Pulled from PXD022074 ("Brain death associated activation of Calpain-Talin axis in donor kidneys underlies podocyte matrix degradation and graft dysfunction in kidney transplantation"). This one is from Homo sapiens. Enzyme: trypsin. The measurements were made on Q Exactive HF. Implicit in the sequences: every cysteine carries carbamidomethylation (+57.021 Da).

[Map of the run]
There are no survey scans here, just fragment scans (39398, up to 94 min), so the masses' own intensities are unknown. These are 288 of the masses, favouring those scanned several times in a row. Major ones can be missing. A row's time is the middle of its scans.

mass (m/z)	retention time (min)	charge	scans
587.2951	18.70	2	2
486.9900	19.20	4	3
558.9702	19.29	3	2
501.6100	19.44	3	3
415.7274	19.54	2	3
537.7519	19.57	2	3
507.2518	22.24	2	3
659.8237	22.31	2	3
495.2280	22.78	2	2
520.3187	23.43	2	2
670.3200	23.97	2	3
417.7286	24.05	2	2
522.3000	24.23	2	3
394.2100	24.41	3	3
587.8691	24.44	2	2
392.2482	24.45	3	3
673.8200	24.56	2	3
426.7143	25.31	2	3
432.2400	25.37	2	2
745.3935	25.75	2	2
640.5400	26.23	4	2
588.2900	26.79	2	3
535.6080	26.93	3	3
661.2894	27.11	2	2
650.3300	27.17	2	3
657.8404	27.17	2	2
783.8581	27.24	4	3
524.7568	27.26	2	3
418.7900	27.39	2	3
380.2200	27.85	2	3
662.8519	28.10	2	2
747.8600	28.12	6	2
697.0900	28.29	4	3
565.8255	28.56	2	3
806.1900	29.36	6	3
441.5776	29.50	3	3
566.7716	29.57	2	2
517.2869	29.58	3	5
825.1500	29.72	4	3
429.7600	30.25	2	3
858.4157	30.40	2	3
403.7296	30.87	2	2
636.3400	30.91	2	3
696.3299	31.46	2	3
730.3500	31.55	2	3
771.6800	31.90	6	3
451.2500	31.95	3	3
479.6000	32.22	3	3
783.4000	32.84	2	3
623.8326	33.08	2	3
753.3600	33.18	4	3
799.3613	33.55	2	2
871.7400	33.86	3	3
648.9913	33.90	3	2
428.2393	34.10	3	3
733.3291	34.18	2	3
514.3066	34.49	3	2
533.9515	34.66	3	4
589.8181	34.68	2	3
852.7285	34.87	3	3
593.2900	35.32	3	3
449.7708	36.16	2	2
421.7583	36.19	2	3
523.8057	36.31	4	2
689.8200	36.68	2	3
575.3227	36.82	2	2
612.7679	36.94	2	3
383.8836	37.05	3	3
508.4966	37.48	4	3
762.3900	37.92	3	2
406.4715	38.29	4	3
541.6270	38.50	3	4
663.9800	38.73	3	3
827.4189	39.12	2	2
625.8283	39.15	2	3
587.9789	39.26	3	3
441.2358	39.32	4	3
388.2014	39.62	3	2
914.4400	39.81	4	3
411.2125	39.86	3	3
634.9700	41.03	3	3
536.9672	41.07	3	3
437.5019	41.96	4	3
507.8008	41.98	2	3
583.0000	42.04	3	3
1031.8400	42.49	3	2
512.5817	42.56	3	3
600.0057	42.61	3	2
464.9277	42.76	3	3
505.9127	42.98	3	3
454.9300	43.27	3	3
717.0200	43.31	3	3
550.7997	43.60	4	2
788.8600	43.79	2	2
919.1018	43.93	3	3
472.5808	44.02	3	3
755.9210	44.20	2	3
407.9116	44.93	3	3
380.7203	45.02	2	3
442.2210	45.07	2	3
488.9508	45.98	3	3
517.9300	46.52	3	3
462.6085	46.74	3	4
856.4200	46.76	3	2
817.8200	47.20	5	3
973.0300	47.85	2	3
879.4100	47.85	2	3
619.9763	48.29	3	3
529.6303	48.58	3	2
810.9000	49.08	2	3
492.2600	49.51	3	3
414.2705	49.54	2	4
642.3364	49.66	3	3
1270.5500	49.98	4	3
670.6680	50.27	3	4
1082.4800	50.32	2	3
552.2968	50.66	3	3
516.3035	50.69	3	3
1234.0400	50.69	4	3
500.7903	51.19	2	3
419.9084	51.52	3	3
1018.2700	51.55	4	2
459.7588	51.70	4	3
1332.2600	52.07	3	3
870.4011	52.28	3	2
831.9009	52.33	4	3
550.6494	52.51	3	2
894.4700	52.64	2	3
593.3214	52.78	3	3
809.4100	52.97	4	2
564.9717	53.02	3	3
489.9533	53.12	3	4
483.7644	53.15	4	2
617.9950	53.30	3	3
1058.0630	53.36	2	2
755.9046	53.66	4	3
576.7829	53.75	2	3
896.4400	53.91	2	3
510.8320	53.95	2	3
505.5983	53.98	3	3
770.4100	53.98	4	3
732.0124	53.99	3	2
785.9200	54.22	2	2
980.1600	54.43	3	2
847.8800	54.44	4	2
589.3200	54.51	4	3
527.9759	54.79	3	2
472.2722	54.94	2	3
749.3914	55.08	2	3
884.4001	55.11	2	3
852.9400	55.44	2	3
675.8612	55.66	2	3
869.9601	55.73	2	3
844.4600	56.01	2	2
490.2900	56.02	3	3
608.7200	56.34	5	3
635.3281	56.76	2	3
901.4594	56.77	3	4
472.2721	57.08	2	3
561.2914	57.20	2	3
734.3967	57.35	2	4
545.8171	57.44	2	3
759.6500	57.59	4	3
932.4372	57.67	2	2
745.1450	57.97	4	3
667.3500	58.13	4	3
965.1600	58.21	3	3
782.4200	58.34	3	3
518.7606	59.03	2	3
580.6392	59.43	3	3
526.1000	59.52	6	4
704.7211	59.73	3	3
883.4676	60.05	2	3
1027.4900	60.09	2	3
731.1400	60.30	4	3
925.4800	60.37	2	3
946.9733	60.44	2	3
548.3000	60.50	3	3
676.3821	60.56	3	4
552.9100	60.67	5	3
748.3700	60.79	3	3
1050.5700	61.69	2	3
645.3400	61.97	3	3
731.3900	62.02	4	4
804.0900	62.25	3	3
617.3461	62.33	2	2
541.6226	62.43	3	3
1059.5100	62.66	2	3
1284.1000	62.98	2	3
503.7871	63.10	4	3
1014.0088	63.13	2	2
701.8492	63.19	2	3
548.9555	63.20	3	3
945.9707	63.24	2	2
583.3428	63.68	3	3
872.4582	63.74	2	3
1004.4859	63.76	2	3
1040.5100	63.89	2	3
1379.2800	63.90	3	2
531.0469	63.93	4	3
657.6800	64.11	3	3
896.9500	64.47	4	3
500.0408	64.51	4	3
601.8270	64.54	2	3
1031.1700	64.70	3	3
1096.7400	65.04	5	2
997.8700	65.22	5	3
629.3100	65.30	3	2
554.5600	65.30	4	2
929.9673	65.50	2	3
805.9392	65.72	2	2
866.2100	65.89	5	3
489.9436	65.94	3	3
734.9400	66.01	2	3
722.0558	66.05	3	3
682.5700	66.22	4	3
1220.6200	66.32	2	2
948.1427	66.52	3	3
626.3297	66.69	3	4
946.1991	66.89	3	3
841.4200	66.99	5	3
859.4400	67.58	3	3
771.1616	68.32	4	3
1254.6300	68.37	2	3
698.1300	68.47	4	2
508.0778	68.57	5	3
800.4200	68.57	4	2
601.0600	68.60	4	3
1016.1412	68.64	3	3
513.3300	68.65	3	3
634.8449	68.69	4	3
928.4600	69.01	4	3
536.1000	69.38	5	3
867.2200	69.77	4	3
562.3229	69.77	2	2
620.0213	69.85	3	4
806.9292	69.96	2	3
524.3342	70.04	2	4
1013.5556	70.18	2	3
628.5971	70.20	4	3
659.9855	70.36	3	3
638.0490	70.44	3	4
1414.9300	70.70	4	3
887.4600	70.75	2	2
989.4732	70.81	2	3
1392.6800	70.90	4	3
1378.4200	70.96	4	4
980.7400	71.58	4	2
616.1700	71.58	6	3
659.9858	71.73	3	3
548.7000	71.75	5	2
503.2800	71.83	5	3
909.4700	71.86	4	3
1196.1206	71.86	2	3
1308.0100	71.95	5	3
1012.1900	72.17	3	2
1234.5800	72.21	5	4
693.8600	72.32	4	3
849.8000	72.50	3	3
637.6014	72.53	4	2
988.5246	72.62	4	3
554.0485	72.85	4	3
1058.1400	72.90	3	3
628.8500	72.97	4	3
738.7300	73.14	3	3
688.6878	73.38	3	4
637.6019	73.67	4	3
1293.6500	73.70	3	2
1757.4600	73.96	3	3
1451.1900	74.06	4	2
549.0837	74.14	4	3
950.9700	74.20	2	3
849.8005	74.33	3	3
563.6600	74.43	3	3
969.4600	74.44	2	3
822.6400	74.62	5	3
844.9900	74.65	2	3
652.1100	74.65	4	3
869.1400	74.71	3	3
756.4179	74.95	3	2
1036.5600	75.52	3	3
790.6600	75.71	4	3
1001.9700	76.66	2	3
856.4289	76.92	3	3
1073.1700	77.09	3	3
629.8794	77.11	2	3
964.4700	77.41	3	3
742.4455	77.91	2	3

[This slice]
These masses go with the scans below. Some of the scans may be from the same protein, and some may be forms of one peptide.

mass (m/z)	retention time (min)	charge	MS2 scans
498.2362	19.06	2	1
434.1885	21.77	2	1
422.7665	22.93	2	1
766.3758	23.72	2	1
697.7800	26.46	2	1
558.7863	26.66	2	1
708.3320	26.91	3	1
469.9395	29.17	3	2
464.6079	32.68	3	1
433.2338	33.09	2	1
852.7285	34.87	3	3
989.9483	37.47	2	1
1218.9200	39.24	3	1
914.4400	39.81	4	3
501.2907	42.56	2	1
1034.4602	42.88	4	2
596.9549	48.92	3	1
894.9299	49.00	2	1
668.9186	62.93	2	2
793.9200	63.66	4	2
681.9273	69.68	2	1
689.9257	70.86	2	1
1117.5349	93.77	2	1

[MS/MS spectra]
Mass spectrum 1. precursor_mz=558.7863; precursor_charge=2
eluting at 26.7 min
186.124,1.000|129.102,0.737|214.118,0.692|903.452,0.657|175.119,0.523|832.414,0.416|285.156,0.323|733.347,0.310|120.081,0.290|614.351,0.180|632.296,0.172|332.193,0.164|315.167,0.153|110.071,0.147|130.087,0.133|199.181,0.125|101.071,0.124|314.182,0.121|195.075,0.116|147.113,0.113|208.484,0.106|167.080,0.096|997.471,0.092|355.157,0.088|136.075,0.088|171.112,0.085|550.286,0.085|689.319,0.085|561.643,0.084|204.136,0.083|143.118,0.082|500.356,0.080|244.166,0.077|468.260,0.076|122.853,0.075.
Peak annotations:
175.12  y1
632.30  y6
733.35  y7
832.41  y8
903.45  y9
214.12  b2
285.16  b3
186.12  a2
143.12  int. VA-CO
171.11  int. VA
Putative IDs: {"NVAVTPSSADR": "99%"}

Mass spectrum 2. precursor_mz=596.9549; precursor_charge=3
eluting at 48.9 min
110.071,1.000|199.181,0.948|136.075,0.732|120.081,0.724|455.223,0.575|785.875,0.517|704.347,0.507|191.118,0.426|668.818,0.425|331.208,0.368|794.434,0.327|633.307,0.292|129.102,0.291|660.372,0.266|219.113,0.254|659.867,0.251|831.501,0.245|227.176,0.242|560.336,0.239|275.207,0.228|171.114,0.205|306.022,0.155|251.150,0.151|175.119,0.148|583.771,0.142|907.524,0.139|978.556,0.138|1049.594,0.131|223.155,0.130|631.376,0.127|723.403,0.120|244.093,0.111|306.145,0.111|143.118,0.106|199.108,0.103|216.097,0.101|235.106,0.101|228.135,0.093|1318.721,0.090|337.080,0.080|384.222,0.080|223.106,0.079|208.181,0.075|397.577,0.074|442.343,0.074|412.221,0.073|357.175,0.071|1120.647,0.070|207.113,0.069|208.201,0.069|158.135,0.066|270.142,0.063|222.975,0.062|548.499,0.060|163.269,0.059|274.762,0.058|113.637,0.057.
Peak annotations:
175.12  y1
331.21  y3
455.22  y7 2+
583.77  y10 2+
633.31  y11 2+
668.82  y12 2+
704.35  y13 2+
785.88  y14 2+
219.11  b2
191.12  a2
143.12  int. AV-CO
171.11  int. AV
207.11  int. YA-CO
235.11  int. YA
306.15  int. YAA
357.18  int. VAAD
120.08  F immonium
136.08  Y immonium
Putative IDs: {"AFYAAVAADCFRDGVR": "99%"}

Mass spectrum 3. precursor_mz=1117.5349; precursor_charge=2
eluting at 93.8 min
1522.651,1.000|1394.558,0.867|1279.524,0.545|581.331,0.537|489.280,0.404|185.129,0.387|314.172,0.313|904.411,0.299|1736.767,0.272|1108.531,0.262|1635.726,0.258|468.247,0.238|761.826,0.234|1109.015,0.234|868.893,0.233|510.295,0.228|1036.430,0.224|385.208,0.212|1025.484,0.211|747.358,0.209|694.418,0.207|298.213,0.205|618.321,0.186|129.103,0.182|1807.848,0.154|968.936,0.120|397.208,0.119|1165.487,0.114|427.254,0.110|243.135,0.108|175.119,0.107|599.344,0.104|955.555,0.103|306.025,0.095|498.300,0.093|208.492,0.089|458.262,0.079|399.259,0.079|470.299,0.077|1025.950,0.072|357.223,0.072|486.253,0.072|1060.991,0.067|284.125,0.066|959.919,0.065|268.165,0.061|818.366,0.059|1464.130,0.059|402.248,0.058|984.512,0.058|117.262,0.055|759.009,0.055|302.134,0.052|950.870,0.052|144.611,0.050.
Peak annotations:
175.12  y1
402.25  y4
489.28  y5
618.32  y6
747.36  y7
1036.43  y9
1165.49  y10
1279.52  y11
1394.56  y12
1522.65  y13
761.83  y13 2+
1635.73  y14
818.37  y14 2+
1736.77  y15
868.89  y15 2+
1807.85  y16
904.41  y16 2+
968.94  y17 2+
1025.48  y18 2+
1060.99  y19 2+
185.13  b2
298.21  b3
427.25  b4
498.30  b5
599.34  b6
955.56  b9
959.92  y17-H2O 2+
581.33  b6-H2O
694.42  b7-H2O
399.26  a4
470.30  a5
1108.53  parent-H2O 2+
1109.02  parent-NH3 2+
243.14  int. LE
284.13  int. EAT-H2O
302.13  int. EAT
314.17  int. ALE
385.21  int. ALEA
458.26  int. TIKD
Putative IDs: {"LALEATIKDNECEEESGGIR": "99%"}

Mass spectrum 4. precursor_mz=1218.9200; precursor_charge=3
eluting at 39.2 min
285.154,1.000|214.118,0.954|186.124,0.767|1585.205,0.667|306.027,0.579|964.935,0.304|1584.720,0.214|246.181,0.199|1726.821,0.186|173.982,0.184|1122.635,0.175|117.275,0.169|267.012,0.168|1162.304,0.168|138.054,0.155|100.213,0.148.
Peak annotations:
246.18  y2
964.94  y18 2+
1584.72  y31 2+
214.12  b2
285.15  b3
186.12  a2
Putative IDs: {"NVAVTPSSADRVANGDGIPGDEQAENKEDDQAGVVK via the M+2 peak": "35%", "NVAVTPSSADRVAN(+0.98)GDGIPGDEQAENKEDDQAGVVK via the M+1 peak": "25%"}

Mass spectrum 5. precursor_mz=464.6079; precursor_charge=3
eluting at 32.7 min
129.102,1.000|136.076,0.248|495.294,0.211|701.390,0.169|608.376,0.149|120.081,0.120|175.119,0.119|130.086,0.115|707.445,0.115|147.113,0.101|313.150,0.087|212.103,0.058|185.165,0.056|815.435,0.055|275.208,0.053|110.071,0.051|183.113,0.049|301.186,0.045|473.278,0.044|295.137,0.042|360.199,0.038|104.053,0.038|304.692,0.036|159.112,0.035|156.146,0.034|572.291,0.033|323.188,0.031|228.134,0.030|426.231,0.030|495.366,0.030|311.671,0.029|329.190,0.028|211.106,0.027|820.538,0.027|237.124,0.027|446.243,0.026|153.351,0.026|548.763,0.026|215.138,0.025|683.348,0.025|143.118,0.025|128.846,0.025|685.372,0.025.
Peak annotations:
147.11  y1
275.21  y2
495.29  y4
608.38  y5
304.69  y5 2+
707.45  y6
820.54  y7
572.29  b5
685.37  b6
129.10  y1-H2O
130.09  y1-NH3
313.15  int. PNT
104.05  M immonium
136.08  Y immonium
Putative IDs: {"MKPNTLVIGYKK": "99%"}

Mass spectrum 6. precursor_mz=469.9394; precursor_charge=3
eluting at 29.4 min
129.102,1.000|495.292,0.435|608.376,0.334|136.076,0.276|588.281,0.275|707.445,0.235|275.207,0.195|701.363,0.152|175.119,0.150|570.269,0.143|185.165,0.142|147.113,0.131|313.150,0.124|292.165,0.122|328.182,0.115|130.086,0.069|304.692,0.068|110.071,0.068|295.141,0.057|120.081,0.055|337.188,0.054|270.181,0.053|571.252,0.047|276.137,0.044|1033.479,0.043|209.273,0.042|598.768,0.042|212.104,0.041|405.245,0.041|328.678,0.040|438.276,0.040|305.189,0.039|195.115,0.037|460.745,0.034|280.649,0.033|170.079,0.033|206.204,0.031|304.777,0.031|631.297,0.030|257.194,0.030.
Compared with scan 5, the neutral mass is about 15.99 Da heavier. The peaks in common include scan 5's y1, y2, y4, y5, y5 2+ and y6. Shifted by that mass: that scan's b5 to 588.28, b6 to 701.36.
Peak annotations:
147.11  y1
275.21  y2
438.28  y3
495.29  y4
608.38  y5
304.69  y5 2+
707.45  y6
276.14  b2
588.28  b5
701.36  b6
129.10  y1-H2O
130.09  y1-NH3
570.27  b5-H2O
571.25  b5-NH3
212.10  int. PN
270.18  int. VIG
292.17  int. YK
295.14  int. PNT-H2O
313.15  int. PNT
136.08  Y immonium
Putative IDs: {"M(+15.99)KPNTLVIGYKK": "99%"}

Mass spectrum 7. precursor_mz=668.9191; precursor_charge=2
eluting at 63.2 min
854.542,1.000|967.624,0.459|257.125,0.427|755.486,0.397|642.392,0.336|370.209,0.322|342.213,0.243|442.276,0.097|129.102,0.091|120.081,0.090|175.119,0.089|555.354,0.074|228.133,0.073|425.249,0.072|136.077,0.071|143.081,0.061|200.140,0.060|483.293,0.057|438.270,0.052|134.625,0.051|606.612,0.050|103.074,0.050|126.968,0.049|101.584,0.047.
Peak annotations:
175.12  y1
442.28  y4
555.35  y5
642.39  y6
755.49  y7
854.54  y8
967.62  y9
143.08  b2
257.13  b3
370.21  b4
483.29  b5
425.25  y4-NH3
342.21  a4
200.14  int. NL-CO
228.13  int. NL
Putative IDs: {"AANLIVLSLPVAR": "99%"}

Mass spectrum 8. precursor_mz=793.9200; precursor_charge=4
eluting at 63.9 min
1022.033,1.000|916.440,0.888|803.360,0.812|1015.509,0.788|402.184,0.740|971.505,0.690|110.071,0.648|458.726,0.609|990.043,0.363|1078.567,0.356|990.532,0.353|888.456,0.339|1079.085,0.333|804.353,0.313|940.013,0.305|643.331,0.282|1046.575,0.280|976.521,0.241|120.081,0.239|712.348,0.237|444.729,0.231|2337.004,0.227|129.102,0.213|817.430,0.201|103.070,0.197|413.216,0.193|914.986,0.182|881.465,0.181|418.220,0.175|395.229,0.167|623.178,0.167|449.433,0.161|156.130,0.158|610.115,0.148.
Peak annotations:
395.23  y3
1022.03  y19 2+
1078.57  y20 2+
418.22  b3
643.33  b5
803.36  b6
402.18  b6 2+
916.44  b7
458.73  b7 2+
1015.51  b8
129.10  y1-H2O
990.04  y19-CH4SO 2+
1046.58  y20-CH4SO 2+
110.07  H immonium
120.08  F immonium
Putative IDs: {"NFRPQCIVLTGGPM(+15.99)TRPALLDITHAFTK via the M+2 peak": "70%", "NFRPQCIVLTGGP(+15.99)MTRPALLDITHAFTK via the M+2 peak": "10%", "NFRPQCIVLTGGPMTRP(+15.99)ALLDITHAFTK via the M+2 peak": "10%"}

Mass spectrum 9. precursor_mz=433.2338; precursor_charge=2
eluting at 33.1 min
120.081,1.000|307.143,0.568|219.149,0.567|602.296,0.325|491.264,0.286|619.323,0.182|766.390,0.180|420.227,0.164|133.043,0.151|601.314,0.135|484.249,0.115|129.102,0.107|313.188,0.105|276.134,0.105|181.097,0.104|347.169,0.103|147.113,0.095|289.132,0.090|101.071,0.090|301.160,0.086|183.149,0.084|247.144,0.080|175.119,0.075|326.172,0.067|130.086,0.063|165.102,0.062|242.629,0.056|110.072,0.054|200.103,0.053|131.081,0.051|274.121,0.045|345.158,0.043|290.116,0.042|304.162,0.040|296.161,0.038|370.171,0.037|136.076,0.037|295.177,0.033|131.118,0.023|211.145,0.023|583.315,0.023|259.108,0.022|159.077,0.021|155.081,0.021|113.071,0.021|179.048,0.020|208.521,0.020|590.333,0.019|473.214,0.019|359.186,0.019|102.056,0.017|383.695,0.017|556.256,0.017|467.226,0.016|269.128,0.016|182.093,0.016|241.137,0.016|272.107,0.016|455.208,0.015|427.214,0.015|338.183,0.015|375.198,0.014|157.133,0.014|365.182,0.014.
Peak annotations:
147.11  y1
307.14  y2
420.23  y3
491.26  y4
619.32  y5
766.39  y6
383.70  y6 2+
247.14  b2
375.20  b3
129.10  y1-H2O
130.09  y1-NH3
289.13  y2-H2O
290.12  y2-NH3
602.30  y5-NH3
219.15  a2
200.10  int. QA
274.12  int. LC
276.13  int. FQ
313.19  int. QAL
345.16  int. ALC
347.17  int. FQA
473.21  int. QALC
101.07  Q immonium
120.08  F immonium
133.04  C(cam) immonium
Putative IDs: {"VFQALCK": "99%"}

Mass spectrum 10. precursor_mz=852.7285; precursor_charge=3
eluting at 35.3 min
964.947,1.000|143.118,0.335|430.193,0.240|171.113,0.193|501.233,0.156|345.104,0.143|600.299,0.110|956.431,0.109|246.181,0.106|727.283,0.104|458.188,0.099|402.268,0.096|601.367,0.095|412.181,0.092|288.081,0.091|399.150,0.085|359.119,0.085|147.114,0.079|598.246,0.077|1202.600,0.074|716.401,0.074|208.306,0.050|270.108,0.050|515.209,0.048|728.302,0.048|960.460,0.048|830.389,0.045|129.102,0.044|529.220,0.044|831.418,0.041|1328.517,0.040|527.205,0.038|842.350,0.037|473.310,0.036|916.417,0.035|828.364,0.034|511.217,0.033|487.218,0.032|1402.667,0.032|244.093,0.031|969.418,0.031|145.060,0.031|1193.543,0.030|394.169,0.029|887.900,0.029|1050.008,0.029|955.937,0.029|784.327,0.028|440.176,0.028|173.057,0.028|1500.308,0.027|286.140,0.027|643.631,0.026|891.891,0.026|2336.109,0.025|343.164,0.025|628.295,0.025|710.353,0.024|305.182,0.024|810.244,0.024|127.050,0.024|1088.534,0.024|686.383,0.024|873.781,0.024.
Peak annotations:
147.11  y1
246.18  y2
402.27  y4
473.31  y5
601.37  y6
716.40  y7
831.42  y8
960.46  y9
1202.60  y11
1402.67  y13
830.39  y15 2+
887.90  y16 2+
916.42  y17 2+
964.95  y18 2+
1050.01  y20 2+
1193.54  y23 2+
171.11  b2
286.14  b3
343.16  b4
458.19  b5
515.21  b6
628.30  b7
129.10  y1-H2O
955.94  y18-H2O 2+
956.43  y18-NH3 2+
440.18  b5-H2O
969.42  b19-H2O 2+
143.12  a2
430.19  a5
487.22  a6
600.30  a7
145.06  int. N(+0.98)G-CO
173.06  int. N(+0.98)G
244.09  int. EN
270.11  int. PGD
288.08  int. N(+0.98)GD
345.10  int. N(+0.98)GDG
359.12  int. DDQ
399.15  int. PGDE
501.23  int. ENKE
598.25  int. PGDEQA
Putative IDs: {"VAN(+0.98)GDGIPGDEQAENKEDDQAGVVK": "99%"}

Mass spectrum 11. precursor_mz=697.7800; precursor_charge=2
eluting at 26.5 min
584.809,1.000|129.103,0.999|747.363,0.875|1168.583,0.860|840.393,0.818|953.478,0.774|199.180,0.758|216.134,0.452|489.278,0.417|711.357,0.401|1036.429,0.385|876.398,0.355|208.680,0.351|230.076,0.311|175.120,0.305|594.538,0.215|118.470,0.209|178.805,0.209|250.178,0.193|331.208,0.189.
Against scan 3, the neutral mass is about 839.51 Da lighter. The peaks in common include scan 3's y1, y5, y7 and y9.
Peak annotations:
175.12  y1
489.28  y5
747.36  y7
876.40  y8
1036.43  y9
230.08  b2
Putative IDs: {"DNECEEESGGIR": "99%"}

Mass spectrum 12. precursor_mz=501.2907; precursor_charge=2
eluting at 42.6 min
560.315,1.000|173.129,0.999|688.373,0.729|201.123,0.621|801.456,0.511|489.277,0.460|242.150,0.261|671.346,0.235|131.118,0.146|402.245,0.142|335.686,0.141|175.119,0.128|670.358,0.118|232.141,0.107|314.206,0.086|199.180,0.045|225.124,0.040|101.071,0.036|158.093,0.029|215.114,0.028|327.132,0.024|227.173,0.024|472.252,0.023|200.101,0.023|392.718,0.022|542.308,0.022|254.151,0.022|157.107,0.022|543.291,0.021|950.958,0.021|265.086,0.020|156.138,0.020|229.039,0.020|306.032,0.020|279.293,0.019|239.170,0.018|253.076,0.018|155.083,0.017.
Peak annotations:
175.12  y1
232.14  y2
402.25  y4
489.28  y5
560.32  y6
688.37  y7
801.46  y8
201.12  b2
314.21  b3
157.11  y1-H2O
158.09  y1-NH3
215.11  y2-NH3
472.25  y5-NH3
542.31  y6-H2O
543.29  y6-NH3
670.36  y7-H2O
671.35  y7-NH3
335.69  y7-H2O 2+
392.72  y8-NH3 2+
173.13  a2
199.18  int. LL-CO
200.10  int. QA
227.17  int. LL
242.15  int. LQ
101.07  Q immonium
Putative IDs: {"SLLQASGLGR": "99%"}

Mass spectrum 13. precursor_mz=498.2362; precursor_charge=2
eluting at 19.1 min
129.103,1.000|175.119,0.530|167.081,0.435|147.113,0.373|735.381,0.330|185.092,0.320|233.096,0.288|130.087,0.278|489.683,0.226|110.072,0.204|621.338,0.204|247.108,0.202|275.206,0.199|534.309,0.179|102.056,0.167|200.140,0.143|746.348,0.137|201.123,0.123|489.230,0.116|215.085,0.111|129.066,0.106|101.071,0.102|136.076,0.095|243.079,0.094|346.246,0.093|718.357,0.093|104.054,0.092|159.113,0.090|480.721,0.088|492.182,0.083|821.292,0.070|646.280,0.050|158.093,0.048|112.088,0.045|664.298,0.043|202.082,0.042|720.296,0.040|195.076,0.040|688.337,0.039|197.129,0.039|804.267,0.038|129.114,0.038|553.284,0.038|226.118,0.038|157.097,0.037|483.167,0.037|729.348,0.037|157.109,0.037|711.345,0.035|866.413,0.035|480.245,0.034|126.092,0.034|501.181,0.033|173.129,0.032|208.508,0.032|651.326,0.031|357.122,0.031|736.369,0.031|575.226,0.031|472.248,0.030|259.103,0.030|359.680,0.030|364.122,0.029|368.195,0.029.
Peak annotations:
147.11  y1
275.21  y2
346.25  y3
534.31  y5
621.34  y6
735.38  y7
368.20  y7 2+
866.41  y8
129.10  y1-H2O
130.09  y1-NH3
718.36  y7-NH3
359.68  y7-NH3 2+
243.08  b2-H2O
357.12  b3-H2O
501.18  b5-H2O
102.06  a1
233.10  a2
489.23  parent-H2O 2+
259.10  int. NSG
104.05  M immonium
Putative IDs: {"EMNSGMAKK": "99%"}

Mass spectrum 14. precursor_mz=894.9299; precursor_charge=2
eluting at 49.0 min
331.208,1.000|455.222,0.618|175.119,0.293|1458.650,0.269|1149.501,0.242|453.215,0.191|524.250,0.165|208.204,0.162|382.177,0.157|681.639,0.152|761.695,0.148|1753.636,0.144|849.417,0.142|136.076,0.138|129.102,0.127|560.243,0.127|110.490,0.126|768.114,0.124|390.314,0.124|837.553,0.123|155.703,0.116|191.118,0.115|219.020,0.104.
Peak annotations:
175.12  y1
331.21  y3
382.18  b3
453.22  b4
524.25  b5
1458.65  b13
191.12  a2
136.08  Y immonium
Putative IDs: {"AFYAAVAADCFRDGVR": "90%"}

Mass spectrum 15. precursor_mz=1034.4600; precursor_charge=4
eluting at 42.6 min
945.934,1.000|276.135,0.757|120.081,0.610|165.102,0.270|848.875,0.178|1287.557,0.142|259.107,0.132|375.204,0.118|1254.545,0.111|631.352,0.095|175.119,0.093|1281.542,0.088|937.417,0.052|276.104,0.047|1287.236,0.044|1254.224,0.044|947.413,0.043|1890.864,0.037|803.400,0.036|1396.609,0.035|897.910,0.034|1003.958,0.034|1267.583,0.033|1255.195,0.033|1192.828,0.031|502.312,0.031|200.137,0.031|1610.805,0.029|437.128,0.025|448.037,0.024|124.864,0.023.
Peak annotations:
175.12  y1
502.31  y4
631.35  y5
803.40  y7
1267.58  y11
848.88  y14 2+
1890.86  y16
945.93  y16 2+
1287.24  y35 3+
276.14  b2
375.20  b3
937.42  y16-NH3 2+
259.11  b2-NH3
120.08  F immonium
Putative IDs: {"FQVSVINENHESSAAADDNTDPPHYEETSFGDEAQKR": "90%"}

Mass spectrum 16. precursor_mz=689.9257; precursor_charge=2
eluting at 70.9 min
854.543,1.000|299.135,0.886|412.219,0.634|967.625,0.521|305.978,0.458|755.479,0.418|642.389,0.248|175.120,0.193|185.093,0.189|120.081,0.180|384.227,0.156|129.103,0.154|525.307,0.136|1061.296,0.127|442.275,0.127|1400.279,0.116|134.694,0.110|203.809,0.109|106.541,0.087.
Compared with scan 7, the neutral mass is about 42.01 Da heavier. The peaks in common include that scan's y1, y4, y6, y7, y8 and y9. Moved by the same mass: that scan's b2 to 185.09, b3 to 299.14, b4 to 412.22, b5 to 525.31.
Peak annotations:
175.12  y1
442.28  y4
642.39  y6
755.48  y7
854.54  y8
967.63  y9
185.09  b2
299.14  b3
412.22  b4
525.31  b5
384.23  a4
Putative IDs: {"(+42.01)-AANLIVLSLPVAR": "85%"}

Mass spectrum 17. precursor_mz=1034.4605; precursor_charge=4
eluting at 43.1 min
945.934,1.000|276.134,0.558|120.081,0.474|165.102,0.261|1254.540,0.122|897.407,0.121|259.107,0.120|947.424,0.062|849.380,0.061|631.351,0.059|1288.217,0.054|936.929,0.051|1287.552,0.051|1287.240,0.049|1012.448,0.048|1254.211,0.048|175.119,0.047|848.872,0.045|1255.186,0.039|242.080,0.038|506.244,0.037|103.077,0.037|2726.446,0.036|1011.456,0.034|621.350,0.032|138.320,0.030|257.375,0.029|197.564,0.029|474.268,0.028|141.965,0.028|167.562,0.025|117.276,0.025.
The same precursor as scan 15 and at about the same time. Shared peaks include scan 15's b2, y1, y5, y16 2+ and y35 3+.
Peak annotations:
175.12  y1
631.35  y5
897.41  y15 2+
945.93  y16 2+
1254.21  y34 3+
1287.24  y35 3+
276.13  b2
936.93  y16-H2O 2+
259.11  b2-NH3
120.08  F immonium
1254.54  y34 3+ isotope
Putative IDs: {"FQVSVINENHESSAAADDNTDPPHYEETSFGDEAQKR": "60%"}

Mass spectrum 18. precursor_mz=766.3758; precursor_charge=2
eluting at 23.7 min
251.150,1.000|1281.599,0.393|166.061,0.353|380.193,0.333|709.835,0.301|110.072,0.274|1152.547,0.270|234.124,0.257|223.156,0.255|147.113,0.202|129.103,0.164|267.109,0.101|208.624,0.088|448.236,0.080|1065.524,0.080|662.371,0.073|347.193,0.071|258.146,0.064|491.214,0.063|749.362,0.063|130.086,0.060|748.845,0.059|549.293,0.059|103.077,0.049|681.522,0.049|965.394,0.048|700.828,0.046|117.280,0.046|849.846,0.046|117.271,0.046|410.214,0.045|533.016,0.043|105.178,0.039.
Peak annotations:
147.11  y1
347.19  y3
448.24  y4
549.29  y5
662.37  y6
1065.52  y9
1152.55  y10
1281.60  y11
709.84  y12 2+
251.15  b2
380.19  b3
129.10  y1-H2O
130.09  y1-NH3
258.15  y2-H2O
700.83  y12-H2O 2+
223.16  a2
267.11  int. HE
110.07  H immonium
Putative IDs: {"LHESCKDLTTAEK": "99%"}

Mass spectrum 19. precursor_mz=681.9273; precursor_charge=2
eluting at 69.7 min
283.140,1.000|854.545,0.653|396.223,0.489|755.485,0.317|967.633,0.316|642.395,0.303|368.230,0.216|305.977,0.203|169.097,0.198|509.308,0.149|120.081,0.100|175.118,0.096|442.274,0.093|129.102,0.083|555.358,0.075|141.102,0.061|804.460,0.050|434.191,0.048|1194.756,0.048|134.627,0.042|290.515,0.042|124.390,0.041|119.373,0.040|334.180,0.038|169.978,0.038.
Relative to scan 7, the neutral mass is about 26.02 Da heavier. Recurring here: that scan's y1, y4, y5, y6, y7, y8 and y9. Shifted by that mass: that scan's b2 to 169.10, b3 to 283.14, b4 to 396.22, b5 to 509.31.
Peak annotations:
175.12  y1
442.27  y4
555.36  y5
642.40  y6
755.49  y7
854.55  y8
967.63  y9
1194.76  y11
169.10  b2
283.14  b3
396.22  b4
509.31  b5
141.10  a2
368.23  a4
Putative IDs: {"(+26.02)-AANLIVLSLPVAR": "90%"}

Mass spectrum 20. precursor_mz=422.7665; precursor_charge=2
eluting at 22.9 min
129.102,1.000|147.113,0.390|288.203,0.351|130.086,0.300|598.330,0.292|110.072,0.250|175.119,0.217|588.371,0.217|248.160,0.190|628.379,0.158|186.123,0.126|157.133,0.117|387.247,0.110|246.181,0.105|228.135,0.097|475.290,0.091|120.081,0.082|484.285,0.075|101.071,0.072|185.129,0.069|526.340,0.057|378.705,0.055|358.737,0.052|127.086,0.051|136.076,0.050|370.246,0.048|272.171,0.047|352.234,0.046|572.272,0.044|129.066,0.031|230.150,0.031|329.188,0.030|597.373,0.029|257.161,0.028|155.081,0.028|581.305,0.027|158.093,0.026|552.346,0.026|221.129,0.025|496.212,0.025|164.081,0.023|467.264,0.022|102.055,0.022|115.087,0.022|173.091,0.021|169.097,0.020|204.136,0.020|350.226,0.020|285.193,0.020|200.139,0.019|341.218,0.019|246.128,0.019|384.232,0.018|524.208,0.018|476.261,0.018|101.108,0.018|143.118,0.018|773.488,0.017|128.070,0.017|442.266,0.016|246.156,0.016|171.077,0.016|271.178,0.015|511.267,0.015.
Peak annotations:
147.11  y1
248.16  y2
475.29  y4
588.37  y5
358.74  y6 2+
773.49  y7
387.25  y7 2+
129.07  b2
257.16  b3
370.25  b4
484.29  b5
597.37  b6
129.10  y1-H2O
130.09  y1-NH3
230.15  y2-H2O
350.23  y6-NH3 2+
352.23  b4-H2O
467.26  b5-NH3
101.07  a2
341.22  int. LNI
442.27  int. LNIT
101.11  K immonium
Putative IDs: {"AGKLNITK": "99%"}

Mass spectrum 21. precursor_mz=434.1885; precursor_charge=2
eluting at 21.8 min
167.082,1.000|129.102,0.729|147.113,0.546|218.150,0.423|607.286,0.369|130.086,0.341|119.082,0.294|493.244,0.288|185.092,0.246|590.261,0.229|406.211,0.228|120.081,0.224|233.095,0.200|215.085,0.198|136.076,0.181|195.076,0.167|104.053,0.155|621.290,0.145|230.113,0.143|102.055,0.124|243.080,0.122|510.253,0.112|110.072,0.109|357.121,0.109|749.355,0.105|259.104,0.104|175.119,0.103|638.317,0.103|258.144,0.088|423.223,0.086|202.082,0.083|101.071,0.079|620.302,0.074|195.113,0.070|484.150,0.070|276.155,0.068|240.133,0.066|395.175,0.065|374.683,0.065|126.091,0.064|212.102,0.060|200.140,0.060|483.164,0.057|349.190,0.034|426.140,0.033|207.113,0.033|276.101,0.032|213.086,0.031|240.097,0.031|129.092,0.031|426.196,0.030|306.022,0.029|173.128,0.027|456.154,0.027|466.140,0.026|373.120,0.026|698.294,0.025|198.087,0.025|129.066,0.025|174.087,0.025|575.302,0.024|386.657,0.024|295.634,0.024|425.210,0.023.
Relative to scan 13, this peptide measures about 128.10 Da lighter. Shared peaks include that scan's y1. Shifted by that mass: scan 13's y3 to 218.15 (y2 here), y5 to 406.21 (y4 here), y6 to 493.24 (y5 here), y7 to 607.29 (y6 here).
Peak annotations:
147.11  y1
218.15  y2
349.19  y3
406.21  y4
493.24  y5
607.29  y6
129.10  y1-H2O
130.09  y1-NH3
200.14  y2-H2O
590.26  y6-NH3
295.63  y6-NH3 2+
243.08  b2-H2O
357.12  b3-H2O
102.06  a1
233.10  a2
259.10  int. NSG
276.10  int. SGM
104.05  M immonium
Putative IDs: {"EMNSGMAK": "99%"}

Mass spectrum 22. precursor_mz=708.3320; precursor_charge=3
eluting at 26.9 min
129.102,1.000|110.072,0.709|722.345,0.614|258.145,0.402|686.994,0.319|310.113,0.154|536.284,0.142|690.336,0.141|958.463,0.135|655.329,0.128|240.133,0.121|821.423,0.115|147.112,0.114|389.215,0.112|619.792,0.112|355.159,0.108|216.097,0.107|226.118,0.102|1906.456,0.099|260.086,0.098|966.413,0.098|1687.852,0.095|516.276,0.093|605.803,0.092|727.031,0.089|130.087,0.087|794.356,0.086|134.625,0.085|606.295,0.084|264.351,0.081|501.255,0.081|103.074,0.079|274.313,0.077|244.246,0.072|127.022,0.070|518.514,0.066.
Peak annotations:
147.11  y1
389.22  y3
536.28  y4
722.35  y6
821.42  y7
958.46  y8
794.36  b15 2+
129.10  y1-H2O
130.09  y1-NH3
258.15  y2-NH3
226.12  b2-H2O
686.99  parent-CH4SO 3+
216.10  int. NT
260.09  int. DGS
110.07  H immonium
Putative IDs: {"KDGSINTSQSM(+15.99)HVGEFNQK": "90%"}

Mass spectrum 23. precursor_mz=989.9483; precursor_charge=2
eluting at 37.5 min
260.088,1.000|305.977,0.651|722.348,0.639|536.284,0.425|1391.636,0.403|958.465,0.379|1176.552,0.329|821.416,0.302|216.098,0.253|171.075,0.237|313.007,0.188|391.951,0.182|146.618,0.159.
Relative to scan 22, the neutral mass is about 144.09 Da lighter. The peaks in common include that scan's y4, y6 and y7.
Peak annotations:
536.28  y4
722.35  y6
821.42  y7
1176.55  y10
1391.64  y12
260.09  b3
216.10  int. NT
Putative IDs: {"DGSINTSQSMHVGEFNQK": "90%"}

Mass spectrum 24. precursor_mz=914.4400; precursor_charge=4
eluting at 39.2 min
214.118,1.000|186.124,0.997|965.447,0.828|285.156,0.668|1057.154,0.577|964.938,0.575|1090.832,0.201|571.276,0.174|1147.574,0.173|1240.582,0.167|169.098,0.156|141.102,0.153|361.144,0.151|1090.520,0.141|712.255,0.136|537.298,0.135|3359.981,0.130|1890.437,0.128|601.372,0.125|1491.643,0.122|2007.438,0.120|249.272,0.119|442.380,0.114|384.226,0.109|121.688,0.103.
Peak annotations:
601.37  y6
964.94  y18 2+
1057.15  y31 3+
1090.83  y32 3+
214.12  b2
285.16  b3
384.23  b4
186.12  a2
965.45  y18 2+ isotope
Putative IDs: {"NVAVTPSSADRVAN(+0.98)GDGIPGDEQAENKEDDQAGVVK via the M+1 peak": "25%", "NVAVTPSSADRVANGDGIPGDEQAENKEDDQAGVVK via the M+2 peak": "25%", "NVAVTPSSADRVANGDGIPGDEQAEN(+0.98)KEDDQAGVVK via the M+1 peak": "5%"}

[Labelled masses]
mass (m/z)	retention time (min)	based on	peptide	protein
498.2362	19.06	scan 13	EMNSGMAKK	SLC12A1
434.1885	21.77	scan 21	EMNSGMAK	SLC12A1
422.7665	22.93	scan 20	AGKLNITK	SLC12A1
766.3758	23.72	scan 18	LHESCKDLTTAEK	SLC12A1
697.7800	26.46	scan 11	DNECEEESGGIR	SLC12A1
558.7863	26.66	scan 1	NVAVTPSSADR	SLC12A1
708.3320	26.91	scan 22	KDGSINTSQSM(+15.99)HVGEFNQK	SLC12A1
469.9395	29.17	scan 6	M(+15.99)KPNTLVIGYKK	SLC12A1
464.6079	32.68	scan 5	MKPNTLVIGYKK	SLC12A1
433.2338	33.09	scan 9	VFQALCK	SLC12A1
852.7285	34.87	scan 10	VAN(+0.98)GDGIPGDEQAENKEDDQAGVVK	SLC12A1
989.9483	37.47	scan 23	DGSINTSQSMHVGEFNQK	SLC12A1
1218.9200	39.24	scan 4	NVAVTPSSADRVANGDGIPGDEQAENKEDDQAGVVK via the M+2 peak (only a guess)	SLC12A1, if the peptide is right
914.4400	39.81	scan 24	NVAVTPSSADRVAN(+0.98)GDGIPGDEQAENKEDDQAGVVK via the M+1 peak (only a guess)	SLC12A1, if the peptide is right
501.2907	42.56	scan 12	SLLQASGLGR	SLC12A1
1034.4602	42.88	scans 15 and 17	FQVSVINENHESSAAADDNTDPPHYEETSFGDEAQKR	SLC12A1
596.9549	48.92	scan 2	AFYAAVAADCFRDGVR	SLC12A1
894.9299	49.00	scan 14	AFYAAVAADCFRDGVR	SLC12A1
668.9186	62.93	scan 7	AANLIVLSLPVAR	SLC12A1
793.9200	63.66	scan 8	NFRPQCIVLTGGPM(+15.99)TRPALLDITHAFTK via the M+2 peak (site uncertain)	SLC12A1
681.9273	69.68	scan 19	(+26.02)-AANLIVLSLPVAR	SLC12A1
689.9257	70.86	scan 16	(+42.01)-AANLIVLSLPVAR	SLC12A1
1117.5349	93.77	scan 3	LALEATIKDNECEEESGGIR	SLC12A1

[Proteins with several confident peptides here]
- Scans 1, 2, 3, 5, 6, 7, 8, 9, 10, 11, 12, 13, 14, 15, 16, 18, 19, 20, 21, 22 and 23: 17 peptides of Solute carrier family 12 member 1 (SLC12A1, Q13621). These scans cover residues 21-57, 141-176, 518-524, 679-706, 727-735, 746-783, 839-858, 864-871, 876-894, 1000-1012 and 1049-1061 of its 1099 residues. Scans 4, 17 and 24 may belong here too.